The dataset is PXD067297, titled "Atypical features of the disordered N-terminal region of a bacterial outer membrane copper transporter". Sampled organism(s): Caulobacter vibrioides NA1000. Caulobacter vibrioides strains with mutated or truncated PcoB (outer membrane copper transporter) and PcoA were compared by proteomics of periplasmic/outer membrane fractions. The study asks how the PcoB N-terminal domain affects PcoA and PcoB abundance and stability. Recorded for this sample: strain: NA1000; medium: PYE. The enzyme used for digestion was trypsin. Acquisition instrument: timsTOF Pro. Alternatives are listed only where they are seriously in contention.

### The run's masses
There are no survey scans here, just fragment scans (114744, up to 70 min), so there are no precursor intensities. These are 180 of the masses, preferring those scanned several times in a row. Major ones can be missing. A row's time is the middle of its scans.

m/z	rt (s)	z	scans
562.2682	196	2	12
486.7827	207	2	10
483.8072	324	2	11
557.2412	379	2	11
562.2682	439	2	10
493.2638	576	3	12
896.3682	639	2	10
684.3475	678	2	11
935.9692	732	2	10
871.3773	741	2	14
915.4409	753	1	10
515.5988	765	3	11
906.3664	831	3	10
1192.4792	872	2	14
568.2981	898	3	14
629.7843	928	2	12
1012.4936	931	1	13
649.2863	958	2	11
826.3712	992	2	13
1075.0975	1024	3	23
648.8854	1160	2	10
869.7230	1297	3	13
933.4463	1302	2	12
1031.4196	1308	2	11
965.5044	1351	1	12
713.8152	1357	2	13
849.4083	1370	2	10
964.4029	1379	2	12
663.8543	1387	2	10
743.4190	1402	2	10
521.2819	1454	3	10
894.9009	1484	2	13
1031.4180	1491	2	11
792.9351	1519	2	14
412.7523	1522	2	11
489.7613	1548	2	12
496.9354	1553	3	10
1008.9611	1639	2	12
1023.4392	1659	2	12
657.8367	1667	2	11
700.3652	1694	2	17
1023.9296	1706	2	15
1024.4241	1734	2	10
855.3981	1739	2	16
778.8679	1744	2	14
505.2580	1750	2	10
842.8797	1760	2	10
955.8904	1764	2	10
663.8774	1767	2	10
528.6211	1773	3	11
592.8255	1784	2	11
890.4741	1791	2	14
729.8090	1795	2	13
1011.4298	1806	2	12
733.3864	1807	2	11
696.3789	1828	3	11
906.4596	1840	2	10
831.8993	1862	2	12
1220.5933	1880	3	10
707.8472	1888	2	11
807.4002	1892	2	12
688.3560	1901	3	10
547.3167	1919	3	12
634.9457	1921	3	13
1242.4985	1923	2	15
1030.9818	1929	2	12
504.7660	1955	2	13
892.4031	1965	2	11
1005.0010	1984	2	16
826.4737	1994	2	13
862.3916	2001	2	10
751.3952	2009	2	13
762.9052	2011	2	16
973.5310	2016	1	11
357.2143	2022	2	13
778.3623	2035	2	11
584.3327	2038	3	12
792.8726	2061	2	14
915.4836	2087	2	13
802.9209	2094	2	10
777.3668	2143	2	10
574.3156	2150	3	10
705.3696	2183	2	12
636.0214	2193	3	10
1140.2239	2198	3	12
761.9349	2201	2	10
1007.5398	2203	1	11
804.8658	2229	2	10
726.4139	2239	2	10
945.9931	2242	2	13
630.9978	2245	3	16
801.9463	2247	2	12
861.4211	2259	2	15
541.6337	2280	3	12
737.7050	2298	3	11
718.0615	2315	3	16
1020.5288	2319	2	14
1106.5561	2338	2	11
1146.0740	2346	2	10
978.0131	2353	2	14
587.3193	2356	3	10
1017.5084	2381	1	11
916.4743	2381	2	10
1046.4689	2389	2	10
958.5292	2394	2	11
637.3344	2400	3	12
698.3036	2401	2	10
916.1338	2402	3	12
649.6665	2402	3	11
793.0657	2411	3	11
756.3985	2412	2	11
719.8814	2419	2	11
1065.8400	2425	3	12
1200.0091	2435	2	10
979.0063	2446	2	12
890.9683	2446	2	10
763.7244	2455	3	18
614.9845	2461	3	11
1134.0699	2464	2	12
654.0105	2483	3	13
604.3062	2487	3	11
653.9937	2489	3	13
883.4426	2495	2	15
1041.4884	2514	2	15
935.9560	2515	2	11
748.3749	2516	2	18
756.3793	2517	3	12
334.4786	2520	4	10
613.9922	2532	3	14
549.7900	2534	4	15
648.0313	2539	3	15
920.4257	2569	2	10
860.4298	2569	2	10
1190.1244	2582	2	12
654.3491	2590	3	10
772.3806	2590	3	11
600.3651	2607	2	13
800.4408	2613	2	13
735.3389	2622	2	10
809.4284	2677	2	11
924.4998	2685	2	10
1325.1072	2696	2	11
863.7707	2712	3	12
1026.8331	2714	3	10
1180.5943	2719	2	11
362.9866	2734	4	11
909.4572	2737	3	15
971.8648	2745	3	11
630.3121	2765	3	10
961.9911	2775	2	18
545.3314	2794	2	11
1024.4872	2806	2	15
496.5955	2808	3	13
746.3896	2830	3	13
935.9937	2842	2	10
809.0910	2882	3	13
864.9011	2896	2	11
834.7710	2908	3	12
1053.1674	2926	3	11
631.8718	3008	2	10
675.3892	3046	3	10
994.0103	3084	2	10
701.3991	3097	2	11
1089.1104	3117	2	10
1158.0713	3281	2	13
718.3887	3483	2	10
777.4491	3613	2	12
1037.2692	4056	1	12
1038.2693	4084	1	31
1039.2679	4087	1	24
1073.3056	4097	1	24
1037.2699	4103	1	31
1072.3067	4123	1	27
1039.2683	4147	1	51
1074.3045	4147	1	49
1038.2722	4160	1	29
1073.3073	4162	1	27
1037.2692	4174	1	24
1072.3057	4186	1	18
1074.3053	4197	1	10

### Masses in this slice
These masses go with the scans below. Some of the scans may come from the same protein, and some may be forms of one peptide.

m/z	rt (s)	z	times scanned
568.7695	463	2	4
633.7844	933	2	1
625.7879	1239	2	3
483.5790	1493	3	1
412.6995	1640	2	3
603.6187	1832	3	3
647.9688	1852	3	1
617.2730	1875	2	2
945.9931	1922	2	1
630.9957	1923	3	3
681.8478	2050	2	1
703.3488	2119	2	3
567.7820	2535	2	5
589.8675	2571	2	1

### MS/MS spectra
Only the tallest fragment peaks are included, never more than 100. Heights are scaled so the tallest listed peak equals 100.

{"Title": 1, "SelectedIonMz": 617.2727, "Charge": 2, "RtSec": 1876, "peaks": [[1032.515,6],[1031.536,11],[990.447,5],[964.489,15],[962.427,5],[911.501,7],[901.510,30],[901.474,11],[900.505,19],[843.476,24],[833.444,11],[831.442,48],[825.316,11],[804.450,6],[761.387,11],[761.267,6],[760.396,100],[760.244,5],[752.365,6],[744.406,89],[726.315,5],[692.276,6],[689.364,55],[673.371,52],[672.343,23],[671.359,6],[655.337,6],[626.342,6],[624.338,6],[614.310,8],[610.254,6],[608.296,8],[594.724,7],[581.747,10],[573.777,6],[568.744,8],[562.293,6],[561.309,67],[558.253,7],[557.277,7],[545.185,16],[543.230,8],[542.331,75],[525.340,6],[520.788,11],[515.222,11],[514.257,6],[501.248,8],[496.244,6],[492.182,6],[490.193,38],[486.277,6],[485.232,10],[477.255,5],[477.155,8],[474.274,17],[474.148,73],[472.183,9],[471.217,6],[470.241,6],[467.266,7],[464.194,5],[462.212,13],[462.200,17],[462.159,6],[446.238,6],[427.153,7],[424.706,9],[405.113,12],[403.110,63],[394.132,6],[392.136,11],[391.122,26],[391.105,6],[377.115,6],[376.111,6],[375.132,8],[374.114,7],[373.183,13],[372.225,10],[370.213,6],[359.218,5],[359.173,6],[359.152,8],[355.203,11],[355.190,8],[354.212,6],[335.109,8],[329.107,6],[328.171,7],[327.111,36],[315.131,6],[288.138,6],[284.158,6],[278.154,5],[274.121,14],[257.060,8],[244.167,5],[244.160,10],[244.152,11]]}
Assignment: C[Pyro-carbamidomethyl]GAMAAQSPVMK
Confidence: 65%
Competing matches: something unlisted (confidence 35%)
Ions assigned: 274.121 (AMA internal); 278.154 (y2); 328.171 (PVM internal); 403.110 (b4); 474.148 (b5); 474.274 (y4); 545.185 (b6); 561.309 (y5); 671.359 (y6-H2O); 672.343 (y6-NH3); 689.364 (y6); 760.396 (y7); 831.442 (y8)

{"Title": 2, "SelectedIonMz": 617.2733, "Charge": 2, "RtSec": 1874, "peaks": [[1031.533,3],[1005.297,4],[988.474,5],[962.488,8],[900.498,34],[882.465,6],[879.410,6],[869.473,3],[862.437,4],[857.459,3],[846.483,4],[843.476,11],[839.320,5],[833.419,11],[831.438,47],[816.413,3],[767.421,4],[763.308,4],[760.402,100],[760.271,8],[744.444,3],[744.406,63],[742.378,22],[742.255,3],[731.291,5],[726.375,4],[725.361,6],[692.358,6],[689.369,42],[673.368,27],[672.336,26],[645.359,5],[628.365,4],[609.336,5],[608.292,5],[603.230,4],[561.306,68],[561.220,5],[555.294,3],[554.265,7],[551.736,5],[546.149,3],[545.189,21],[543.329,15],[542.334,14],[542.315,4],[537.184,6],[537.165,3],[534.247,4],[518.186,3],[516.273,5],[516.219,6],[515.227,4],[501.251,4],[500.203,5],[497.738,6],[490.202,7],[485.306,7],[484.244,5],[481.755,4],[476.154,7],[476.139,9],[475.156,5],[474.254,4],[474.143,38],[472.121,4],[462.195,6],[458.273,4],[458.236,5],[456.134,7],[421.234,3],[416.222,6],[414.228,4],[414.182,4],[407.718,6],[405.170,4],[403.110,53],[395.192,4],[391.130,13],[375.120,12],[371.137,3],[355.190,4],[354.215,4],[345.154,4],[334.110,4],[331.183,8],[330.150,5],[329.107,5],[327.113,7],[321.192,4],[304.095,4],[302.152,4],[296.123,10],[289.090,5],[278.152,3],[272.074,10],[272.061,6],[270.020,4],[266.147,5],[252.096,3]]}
Assignment: C[Pyro-carbamidomethyl]GAMAAQSPVMK
Confidence: 70%
Competing matches: something unlisted (confidence 30%)
Ions assigned: 272.074 (b3); 278.152 (y2); 403.110 (b4); 407.718 (y8-NH3 2+); 416.222 (y8 2+); 456.134 (b5-H2O); 474.143 (b5); 545.189 (b6); 561.306 (y5); 672.336 (y6-NH3); 689.369 (y6); 742.255 (b8-H2O); 742.378 (y7-H2O); 760.271 (b8); 760.402 (y7); 831.438 (y8); 839.320 (b9-H2O); 962.488 (y9)

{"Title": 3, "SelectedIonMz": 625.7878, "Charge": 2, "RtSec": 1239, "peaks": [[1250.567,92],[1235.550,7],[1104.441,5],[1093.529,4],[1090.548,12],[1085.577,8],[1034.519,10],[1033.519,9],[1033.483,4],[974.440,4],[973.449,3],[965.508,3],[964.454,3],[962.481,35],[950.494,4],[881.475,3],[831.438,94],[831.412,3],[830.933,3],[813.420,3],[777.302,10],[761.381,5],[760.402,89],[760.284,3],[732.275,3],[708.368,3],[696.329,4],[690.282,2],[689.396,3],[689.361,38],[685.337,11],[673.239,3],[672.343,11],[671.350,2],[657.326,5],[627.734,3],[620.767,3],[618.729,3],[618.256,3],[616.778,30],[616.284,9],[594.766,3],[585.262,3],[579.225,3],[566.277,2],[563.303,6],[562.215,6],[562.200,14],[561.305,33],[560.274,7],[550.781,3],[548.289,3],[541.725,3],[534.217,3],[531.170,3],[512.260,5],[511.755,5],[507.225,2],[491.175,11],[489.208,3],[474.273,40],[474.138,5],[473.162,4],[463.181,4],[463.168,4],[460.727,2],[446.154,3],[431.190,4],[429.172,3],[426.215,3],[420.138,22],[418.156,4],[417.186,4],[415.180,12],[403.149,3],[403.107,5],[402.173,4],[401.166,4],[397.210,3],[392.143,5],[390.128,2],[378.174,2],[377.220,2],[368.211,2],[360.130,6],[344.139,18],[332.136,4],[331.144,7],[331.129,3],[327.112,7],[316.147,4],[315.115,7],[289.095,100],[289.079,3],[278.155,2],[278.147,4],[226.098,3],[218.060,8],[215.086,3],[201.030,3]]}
Assignment: C[Carbamidomethyl]GAMAAQSPVMK
Confidence: 99%
Ions assigned: 218.060 (b2); 278.155 (y2); 289.095 (b3); 331.144 (GAMA internal); 377.220 (y3); 392.143 (a4); 420.138 (b4); 463.181 (a5); 473.162 (b5-H2O); 474.273 (y4); 491.175 (b5); 534.217 (a6); 561.305 (y5); 562.215 (b6); 616.778 (parent-H2O 2+); 671.350 (y6-H2O); 672.343 (y6-NH3); 673.239 (b7-NH3); 689.361 (y6); 690.282 (b7); 760.284 (b8-NH3); 760.402 (y7); 777.302 (b8); 813.420 (y8-H2O); 831.438 (y8); 962.481 (y9); 1033.519 (y10); 1034.519 (y10 iso1); 1090.548 (y11); 1250.567 (parent)

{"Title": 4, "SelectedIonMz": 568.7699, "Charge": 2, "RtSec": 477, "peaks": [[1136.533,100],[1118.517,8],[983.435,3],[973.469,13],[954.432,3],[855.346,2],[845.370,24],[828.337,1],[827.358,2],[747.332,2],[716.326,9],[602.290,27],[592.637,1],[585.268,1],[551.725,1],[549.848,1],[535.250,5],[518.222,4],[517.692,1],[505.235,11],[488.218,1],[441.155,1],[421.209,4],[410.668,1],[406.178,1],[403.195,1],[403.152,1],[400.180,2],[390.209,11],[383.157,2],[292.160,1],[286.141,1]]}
Assignment: YKENPN[Deamidated]GSAR
Confidence: 99%
Ions assigned: 292.160 (b2); 390.209 (y4); 403.195 (b3-H2O); 421.209 (b3); 488.218 (y5-NH3); 505.235 (y5); 518.222 (b4-NH3); 535.250 (b4); 585.268 (y6-NH3); 602.290 (y6); 716.326 (y7); 747.332 (b6); 827.358 (y8-H2O); 828.337 (y8-NH3); 845.370 (y8); 973.469 (y9); 1136.533 (parent)

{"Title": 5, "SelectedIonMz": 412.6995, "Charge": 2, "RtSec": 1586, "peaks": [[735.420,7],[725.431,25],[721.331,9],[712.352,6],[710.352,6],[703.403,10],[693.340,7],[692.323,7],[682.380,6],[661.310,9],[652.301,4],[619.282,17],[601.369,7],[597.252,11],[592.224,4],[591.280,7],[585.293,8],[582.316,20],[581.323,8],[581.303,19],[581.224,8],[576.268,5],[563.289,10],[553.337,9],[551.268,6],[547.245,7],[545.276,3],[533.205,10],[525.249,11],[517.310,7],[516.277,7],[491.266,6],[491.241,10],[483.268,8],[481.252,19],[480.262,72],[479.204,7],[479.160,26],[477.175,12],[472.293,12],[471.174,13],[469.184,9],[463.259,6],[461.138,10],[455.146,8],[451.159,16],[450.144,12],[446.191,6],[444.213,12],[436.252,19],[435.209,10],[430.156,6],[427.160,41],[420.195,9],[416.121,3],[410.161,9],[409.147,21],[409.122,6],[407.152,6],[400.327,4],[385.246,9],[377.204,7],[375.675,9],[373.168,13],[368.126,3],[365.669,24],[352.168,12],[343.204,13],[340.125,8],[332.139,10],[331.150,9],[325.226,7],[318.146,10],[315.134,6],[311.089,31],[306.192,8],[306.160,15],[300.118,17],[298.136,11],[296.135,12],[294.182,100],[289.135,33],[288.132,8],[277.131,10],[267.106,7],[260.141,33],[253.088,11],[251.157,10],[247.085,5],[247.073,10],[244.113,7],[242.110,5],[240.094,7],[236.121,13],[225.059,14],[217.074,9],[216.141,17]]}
Assignment: no confident match

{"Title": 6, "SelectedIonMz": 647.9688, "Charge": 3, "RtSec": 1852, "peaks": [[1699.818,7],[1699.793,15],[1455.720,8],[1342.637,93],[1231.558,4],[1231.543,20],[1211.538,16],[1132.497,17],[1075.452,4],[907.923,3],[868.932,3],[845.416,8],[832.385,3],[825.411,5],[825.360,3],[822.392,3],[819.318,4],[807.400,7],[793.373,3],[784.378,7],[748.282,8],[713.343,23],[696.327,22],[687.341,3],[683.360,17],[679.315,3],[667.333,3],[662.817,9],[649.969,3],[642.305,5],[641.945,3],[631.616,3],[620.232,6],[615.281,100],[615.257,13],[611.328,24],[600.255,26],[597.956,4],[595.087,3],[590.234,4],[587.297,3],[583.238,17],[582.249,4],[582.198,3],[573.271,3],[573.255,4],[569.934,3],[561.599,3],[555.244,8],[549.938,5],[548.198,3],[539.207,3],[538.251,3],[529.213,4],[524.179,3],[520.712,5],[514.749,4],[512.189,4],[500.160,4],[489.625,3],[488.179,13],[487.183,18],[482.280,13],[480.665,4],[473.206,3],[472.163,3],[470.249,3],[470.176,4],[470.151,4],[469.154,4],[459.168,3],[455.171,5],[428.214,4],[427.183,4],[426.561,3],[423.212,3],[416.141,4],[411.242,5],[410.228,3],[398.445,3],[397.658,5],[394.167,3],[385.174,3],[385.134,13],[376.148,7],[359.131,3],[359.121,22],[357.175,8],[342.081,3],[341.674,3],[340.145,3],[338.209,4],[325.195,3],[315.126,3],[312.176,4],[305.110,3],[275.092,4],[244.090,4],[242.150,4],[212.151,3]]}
Assignment: AGDDQILPGDDYAEAVHR
Confidence: 99%
Ions assigned: 242.150 (QI internal); 244.090 (b3); 312.176 (y2); 357.175 (DQI internal); 359.121 (b4); 385.134 (PGDD internal); 411.242 (y3); 416.141 (GDDQ internal); 423.212 (y7 2+); 470.151 (b5-NH3); 482.280 (y4); 487.183 (b5); 538.251 (y9 2+); 548.198 (PGDDY internal); 582.249 (b6-H2O); 583.238 (b6-NH3); 600.255 (b6); 611.328 (y5); 615.281 (y11 2+); 642.305 (parent-NH3 3+); 662.817 (y12-H2O 2+); 696.327 (b7-NH3); 713.343 (b7); 793.373 (b8-NH3); 845.416 (y7); 1132.497 (y10); 1211.538 (y11-H2O); 1342.637 (y12); 1455.720 (y13)

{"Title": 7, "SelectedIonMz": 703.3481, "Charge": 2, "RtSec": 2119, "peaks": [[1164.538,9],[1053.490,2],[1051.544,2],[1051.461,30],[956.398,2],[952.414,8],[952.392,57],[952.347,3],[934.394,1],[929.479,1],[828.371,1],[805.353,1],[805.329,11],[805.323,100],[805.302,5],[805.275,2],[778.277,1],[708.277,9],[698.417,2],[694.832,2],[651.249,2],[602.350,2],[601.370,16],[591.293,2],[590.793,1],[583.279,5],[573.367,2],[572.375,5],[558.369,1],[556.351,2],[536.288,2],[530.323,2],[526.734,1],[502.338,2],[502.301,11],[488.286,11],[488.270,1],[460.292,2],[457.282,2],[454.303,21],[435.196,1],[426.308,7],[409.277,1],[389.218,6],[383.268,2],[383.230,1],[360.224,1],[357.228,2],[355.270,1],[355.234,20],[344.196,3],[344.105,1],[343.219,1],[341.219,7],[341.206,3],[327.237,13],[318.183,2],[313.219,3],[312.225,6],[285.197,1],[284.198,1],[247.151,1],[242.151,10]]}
Assignment: AAVIVFPGSNC[Carbamidomethyl]DR
Confidence: 99%
Ions assigned: 242.151 (b3); 284.198 (AVI internal); 312.225 (VIV internal); 327.237 (a4); 344.196 (VFP internal); 355.234 (b4); 383.268 (AVIV internal); 426.308 (a5); 454.303 (b5); 457.282 (IVFP internal); 601.370 (b6); 651.249 (y5); 694.832 (parent-NH3 2+); 698.417 (b7); 708.277 (y6); 805.323 (y7); 934.394 (y8-H2O); 952.392 (y8); 1051.461 (y9); 1164.538 (y10)

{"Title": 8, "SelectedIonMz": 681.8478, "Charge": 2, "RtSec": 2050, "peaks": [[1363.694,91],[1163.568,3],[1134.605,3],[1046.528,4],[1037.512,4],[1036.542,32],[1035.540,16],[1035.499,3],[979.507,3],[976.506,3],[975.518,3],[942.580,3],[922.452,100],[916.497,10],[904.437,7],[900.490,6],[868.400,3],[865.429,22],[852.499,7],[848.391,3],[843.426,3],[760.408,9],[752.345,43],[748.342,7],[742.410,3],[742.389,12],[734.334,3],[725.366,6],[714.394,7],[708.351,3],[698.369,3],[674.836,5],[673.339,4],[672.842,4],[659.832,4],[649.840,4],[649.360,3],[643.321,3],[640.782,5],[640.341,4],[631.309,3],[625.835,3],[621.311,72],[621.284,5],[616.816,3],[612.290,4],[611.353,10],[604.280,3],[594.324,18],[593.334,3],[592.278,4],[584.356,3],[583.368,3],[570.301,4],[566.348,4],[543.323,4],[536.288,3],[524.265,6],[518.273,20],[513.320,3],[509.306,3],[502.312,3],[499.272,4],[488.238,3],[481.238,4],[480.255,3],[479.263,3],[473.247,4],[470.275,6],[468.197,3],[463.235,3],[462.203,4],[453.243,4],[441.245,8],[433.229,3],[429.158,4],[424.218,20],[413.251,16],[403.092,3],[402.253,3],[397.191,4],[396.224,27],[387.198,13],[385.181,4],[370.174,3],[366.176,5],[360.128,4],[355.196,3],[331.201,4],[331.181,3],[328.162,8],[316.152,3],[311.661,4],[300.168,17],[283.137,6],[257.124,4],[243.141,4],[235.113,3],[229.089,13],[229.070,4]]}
Assignment: GGNVLGLMPHPDR
Confidence: 99%
Ions assigned: 229.089 (b3); 300.168 (a4); 328.162 (b4); 370.174 (y3-NH3); 387.198 (y3); 413.251 (a5); 424.218 (b5-NH3); 433.229 (y7 2+); 441.245 (b5); 480.255 (b6-H2O); 481.238 (b6-NH3); 518.273 (y9 2+); 524.265 (y4); 593.334 (b7-H2O); 594.324 (b7-NH3); 604.280 (y5-NH3); 611.353 (b7); 621.311 (y5); 672.842 (parent-H2O 2+); 673.339 (parent-NH3 2+); 714.394 (a8); 725.366 (b8-NH3); 734.334 (y6-H2O); 742.389 (b8); 752.345 (y6); 865.429 (y7); 904.437 (y8-H2O); 922.452 (y8); 976.506 (b10); 1035.540 (y9); 1134.605 (y10)

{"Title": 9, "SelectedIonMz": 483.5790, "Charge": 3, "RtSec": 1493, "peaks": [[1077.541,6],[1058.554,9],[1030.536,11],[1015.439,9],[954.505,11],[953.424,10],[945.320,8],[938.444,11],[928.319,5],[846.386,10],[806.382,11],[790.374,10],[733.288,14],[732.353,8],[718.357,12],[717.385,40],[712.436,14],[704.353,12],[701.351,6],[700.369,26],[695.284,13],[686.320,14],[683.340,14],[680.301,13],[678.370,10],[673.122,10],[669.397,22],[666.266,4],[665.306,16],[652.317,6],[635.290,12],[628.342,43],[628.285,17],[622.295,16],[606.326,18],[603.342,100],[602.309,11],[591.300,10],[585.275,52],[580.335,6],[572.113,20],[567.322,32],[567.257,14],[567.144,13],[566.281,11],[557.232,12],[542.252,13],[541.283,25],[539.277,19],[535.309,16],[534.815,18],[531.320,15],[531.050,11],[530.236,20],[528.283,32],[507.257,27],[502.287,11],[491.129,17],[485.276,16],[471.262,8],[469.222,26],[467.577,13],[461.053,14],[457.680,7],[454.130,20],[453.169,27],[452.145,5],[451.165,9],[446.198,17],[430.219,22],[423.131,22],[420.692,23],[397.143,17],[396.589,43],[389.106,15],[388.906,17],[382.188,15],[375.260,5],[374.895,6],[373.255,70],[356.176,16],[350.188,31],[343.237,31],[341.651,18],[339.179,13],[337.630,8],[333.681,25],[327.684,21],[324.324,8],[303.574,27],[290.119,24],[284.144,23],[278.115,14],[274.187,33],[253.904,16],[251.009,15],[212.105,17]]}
Assignment: AFHQTFNTEVVR
Confidence: 99%
Ions assigned: 274.187 (y2); 350.188 (y6-H2O 2+); 356.176 (b3); 373.255 (y3); 485.276 (y4-NH3); 530.236 (b9-NH3 2+); 567.257 (b5-H2O); 585.275 (b5); 603.342 (y5); 700.369 (y6-NH3); 704.353 (a6); 717.385 (y6); 732.353 (b6); 846.386 (b7)

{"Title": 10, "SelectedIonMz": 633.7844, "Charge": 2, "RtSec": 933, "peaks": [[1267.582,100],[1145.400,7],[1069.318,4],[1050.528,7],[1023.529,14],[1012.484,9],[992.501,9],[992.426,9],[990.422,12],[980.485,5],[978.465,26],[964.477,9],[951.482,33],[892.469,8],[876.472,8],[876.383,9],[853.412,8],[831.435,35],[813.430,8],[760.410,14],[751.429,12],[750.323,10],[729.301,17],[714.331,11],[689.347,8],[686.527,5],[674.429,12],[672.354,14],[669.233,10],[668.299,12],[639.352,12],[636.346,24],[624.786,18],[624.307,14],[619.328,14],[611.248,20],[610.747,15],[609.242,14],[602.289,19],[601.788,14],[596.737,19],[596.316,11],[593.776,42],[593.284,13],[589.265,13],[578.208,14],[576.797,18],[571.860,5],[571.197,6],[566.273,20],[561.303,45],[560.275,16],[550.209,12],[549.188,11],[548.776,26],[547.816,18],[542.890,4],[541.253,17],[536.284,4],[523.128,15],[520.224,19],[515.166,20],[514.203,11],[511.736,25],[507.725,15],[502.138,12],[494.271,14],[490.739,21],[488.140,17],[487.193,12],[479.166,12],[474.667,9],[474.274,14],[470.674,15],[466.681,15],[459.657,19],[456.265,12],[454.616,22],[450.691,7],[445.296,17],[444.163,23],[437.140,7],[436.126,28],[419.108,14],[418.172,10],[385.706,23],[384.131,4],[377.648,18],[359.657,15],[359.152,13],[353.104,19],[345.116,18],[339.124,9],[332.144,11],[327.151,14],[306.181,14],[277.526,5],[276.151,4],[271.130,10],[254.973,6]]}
Compared with scan 3, the neutral mass is about 15.99 Da heavier. Shared peaks include that scan's y4, y5, y7 and y8. Moved by the same mass: scan 3's b4 to 436.126, b6 to 578.208, y9 to 978.465.
Assignment: C[Carbamidomethyl]GAM[Oxidation]AAQSPVMK
Confidence: 90%
Ions assigned: 436.126 (b4); 474.274 (y4); 514.203 (b6-CH4SO); 550.209 (a6); 561.303 (y5); 578.208 (b6); 624.786 (parent-H2O 2+); 760.410 (y7); 813.430 (y8-H2O); 831.435 (y8); 978.465 (y9)

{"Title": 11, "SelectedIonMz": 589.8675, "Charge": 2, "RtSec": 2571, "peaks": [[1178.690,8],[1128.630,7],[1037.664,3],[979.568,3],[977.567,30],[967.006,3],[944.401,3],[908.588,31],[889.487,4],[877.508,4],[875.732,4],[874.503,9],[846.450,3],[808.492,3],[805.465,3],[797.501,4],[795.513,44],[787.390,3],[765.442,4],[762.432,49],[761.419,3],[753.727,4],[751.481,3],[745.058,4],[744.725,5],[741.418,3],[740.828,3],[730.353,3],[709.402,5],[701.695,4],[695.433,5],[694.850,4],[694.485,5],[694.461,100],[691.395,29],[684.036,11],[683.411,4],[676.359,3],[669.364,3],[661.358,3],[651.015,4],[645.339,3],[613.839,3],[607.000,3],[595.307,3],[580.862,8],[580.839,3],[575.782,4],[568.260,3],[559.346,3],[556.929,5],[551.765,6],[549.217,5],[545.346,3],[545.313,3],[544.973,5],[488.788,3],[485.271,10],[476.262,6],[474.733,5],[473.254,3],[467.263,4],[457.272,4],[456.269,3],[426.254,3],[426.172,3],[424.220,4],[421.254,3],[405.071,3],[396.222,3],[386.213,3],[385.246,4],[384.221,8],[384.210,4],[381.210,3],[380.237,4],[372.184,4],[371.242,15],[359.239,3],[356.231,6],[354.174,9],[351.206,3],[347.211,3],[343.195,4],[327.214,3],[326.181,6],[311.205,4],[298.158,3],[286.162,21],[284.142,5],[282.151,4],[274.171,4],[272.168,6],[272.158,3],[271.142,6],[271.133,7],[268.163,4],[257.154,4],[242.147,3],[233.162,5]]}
Assignment: AAGALTPLLPVR
Confidence: 90%
Ions assigned: 271.142 (b4); 343.195 (GALT internal); 356.231 (a5); 371.242 (y3); 384.221 (b5); 467.263 (b6-H2O); 485.271 (b6); 545.346 (y11-H2O 2+); 580.862 (parent-H2O 2+); 694.461 (y6); 795.513 (y7); 808.492 (b9); 908.588 (y8)

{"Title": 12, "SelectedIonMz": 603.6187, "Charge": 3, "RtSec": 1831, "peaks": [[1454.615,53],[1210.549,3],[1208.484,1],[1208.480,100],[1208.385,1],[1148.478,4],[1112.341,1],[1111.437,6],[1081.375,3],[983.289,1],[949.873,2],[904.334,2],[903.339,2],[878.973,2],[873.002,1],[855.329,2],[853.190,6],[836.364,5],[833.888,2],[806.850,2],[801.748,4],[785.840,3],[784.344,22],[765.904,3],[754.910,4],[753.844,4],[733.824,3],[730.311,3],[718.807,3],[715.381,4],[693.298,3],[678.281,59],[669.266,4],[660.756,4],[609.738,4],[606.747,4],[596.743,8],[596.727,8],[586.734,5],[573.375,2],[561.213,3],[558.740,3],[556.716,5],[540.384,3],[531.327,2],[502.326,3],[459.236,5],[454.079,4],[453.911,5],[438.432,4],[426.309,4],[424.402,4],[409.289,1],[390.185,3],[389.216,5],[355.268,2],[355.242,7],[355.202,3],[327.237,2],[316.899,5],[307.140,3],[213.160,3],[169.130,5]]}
Relative to scan 7, the neutral mass is about 403.15 Da heavier. Shifted by that mass: scan 7's y6 to 1111.437 (y9 here), y7 to 1208.480 (y10 here), y9 to 1454.615 (y12 here).
Assignment: AAVIVFPGSNC[Carbamidomethyl]DRDC[Carbamidomethyl]K
Confidence: 99%
Ions assigned: 213.160 (VI internal); 307.140 (y2); 669.266 (y11-H2O 2+); 678.281 (y11 2+); 693.298 (y5); 718.807 (y12-H2O 2+); 784.344 (y13 2+); 833.888 (y14 2+); 1111.437 (y9); 1208.480 (y10); 1454.615 (y12)

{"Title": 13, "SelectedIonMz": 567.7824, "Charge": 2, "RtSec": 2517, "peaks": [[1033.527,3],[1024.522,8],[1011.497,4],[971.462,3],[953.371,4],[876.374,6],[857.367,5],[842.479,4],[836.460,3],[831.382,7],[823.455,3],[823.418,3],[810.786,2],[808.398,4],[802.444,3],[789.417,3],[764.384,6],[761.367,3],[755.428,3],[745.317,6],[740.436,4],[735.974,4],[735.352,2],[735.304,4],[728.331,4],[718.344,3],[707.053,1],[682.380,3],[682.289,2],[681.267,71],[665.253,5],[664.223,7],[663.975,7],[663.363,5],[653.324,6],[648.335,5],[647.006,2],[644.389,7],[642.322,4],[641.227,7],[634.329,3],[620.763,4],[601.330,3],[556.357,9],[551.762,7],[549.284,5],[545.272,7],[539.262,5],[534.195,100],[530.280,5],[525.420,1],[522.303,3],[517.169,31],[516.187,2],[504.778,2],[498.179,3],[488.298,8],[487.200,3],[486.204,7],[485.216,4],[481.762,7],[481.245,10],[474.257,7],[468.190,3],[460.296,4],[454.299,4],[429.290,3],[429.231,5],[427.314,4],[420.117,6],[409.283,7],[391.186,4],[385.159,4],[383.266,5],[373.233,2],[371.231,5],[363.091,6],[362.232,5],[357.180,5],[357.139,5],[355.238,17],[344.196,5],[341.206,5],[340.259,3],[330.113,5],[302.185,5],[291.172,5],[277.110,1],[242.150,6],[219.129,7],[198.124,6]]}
Against scan 7, the neutral mass is about 271.13 Da lighter. Shared peaks include that scan's b3, b4 and b5. Moved by the same mass: scan 7's y7 to 534.195 (y5 here), y8 to 681.267 (y6 here).
Assignment: AAVIVFPGSNC[Carbamidomethyl]
Confidence: 99%
Ions assigned: 242.150 (b3); 344.196 (VFP internal); 355.238 (b4); 363.091 (y3-NH3); 383.266 (AVIV internal); 420.117 (y4-NH3); 454.299 (b5); 516.187 (y5-H2O); 517.169 (y5-NH3); 534.195 (y5); 681.267 (y6); 842.479 (b9)

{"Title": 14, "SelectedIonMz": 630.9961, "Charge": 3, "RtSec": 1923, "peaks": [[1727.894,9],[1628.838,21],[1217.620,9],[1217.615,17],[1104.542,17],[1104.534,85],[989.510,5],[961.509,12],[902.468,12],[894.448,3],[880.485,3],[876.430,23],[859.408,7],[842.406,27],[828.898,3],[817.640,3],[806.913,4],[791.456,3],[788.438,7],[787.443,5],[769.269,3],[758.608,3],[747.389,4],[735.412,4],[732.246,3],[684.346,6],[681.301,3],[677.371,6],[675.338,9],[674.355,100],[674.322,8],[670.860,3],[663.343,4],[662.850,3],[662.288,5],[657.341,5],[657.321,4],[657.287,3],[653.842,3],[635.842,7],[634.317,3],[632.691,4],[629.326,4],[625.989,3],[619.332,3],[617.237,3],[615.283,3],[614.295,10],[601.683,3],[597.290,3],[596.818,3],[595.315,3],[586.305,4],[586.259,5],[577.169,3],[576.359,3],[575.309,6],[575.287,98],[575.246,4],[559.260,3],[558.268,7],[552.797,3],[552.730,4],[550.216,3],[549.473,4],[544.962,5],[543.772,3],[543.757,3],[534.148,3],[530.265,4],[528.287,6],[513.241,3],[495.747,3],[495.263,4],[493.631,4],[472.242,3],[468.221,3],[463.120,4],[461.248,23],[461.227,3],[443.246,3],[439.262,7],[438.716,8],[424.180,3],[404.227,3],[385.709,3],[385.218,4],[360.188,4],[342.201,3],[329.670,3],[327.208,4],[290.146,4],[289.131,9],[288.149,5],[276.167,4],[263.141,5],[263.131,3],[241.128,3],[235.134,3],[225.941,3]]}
Assignment: YVC[Carbamidomethyl]KPVELDIVNGQTR
Confidence: 99%
Ions assigned: 263.141 (b2); 276.167 (y2); 288.149 (y5 2+); 289.131 (C[Carbamidomethyl]K internal); 342.201 (VEL internal); 385.218 (y7-H2O 2+); 385.709 (y7-NH3 2+); 404.227 (y3); 438.716 (b7 2+); 461.248 (y4); 495.263 (b8 2+); 543.772 (b9-H2O 2+); 558.268 (y5-NH3); 575.287 (y5); 657.341 (y6-NH3); 670.860 (y12 2+); 674.355 (y6); 747.389 (b6); 787.443 (y7); 859.408 (b7-NH3); 876.430 (b7); 902.468 (y8); 989.510 (b8); 1104.542 (b9); 1217.620 (b10); 1628.838 (y14); 1727.894 (y15)

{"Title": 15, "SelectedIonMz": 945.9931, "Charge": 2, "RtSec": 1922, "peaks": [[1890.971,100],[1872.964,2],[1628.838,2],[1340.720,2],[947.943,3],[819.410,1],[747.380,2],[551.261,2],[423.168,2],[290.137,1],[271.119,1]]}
Assignment: YVC[Carbamidomethyl]KPVELDIVNGQTR
Confidence: 90%
Ions assigned: 423.168 (b3); 551.261 (b4); 747.380 (b6); 1340.720 (y12); 1628.838 (y14); 1890.971 (parent)

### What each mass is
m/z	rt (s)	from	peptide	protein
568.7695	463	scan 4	YKENPN[Deamidated]GSAR	purQ
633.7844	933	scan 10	C[Carbamidomethyl]GAM[Oxidation]AAQSPVMK	purQ
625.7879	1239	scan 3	C[Carbamidomethyl]GAMAAQSPVMK	purQ
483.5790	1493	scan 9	AFHQTFNTEVVR	Alpha/beta hydrolase family protein (A0A0H3CAU8)
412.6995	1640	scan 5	unknown	-
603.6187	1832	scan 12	AAVIVFPGSNC[Carbamidomethyl]DRDC[Carbamidomethyl]K	purQ
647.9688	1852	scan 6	AGDDQILPGDDYAEAVHR	Alpha/beta hydrolase family protein (A0A0H3CAU8)
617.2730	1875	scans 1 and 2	C[Pyro-carbamidomethyl]GAMAAQSPVMK (uncertain)	purQ, if the peptide is right
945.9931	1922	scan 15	YVC[Carbamidomethyl]KPVELDIVNGQTR	purQ
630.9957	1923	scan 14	YVC[Carbamidomethyl]KPVELDIVNGQTR	purQ
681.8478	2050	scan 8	GGNVLGLMPHPDR	purQ
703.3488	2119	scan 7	AAVIVFPGSNC[Carbamidomethyl]DR	purQ
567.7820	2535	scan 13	AAVIVFPGSNC[Carbamidomethyl]	purQ
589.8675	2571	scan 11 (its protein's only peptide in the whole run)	AAGALTPLLPVR	tilS (rests on one peptide)

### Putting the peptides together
- Scans 3, 4, 7, 8, 10, 12, 13, 14 and 15: 7 peptides of Phosphoribosylformylglycinamidine synthase subunit PurQ (purQ, Q9A5F3). These scans cover residues 3-18, 60-71, 111-126, 168-177 and 186-198 of its 220 residues. Scans 1 and 2 may belong here too.
- Scans 6 and 9: 2 peptides of Alpha/beta hydrolase family protein (CCNA_03134, A0A0H3CAU8). These scans cover residues 246-263 and 308-319 of its 335 residues.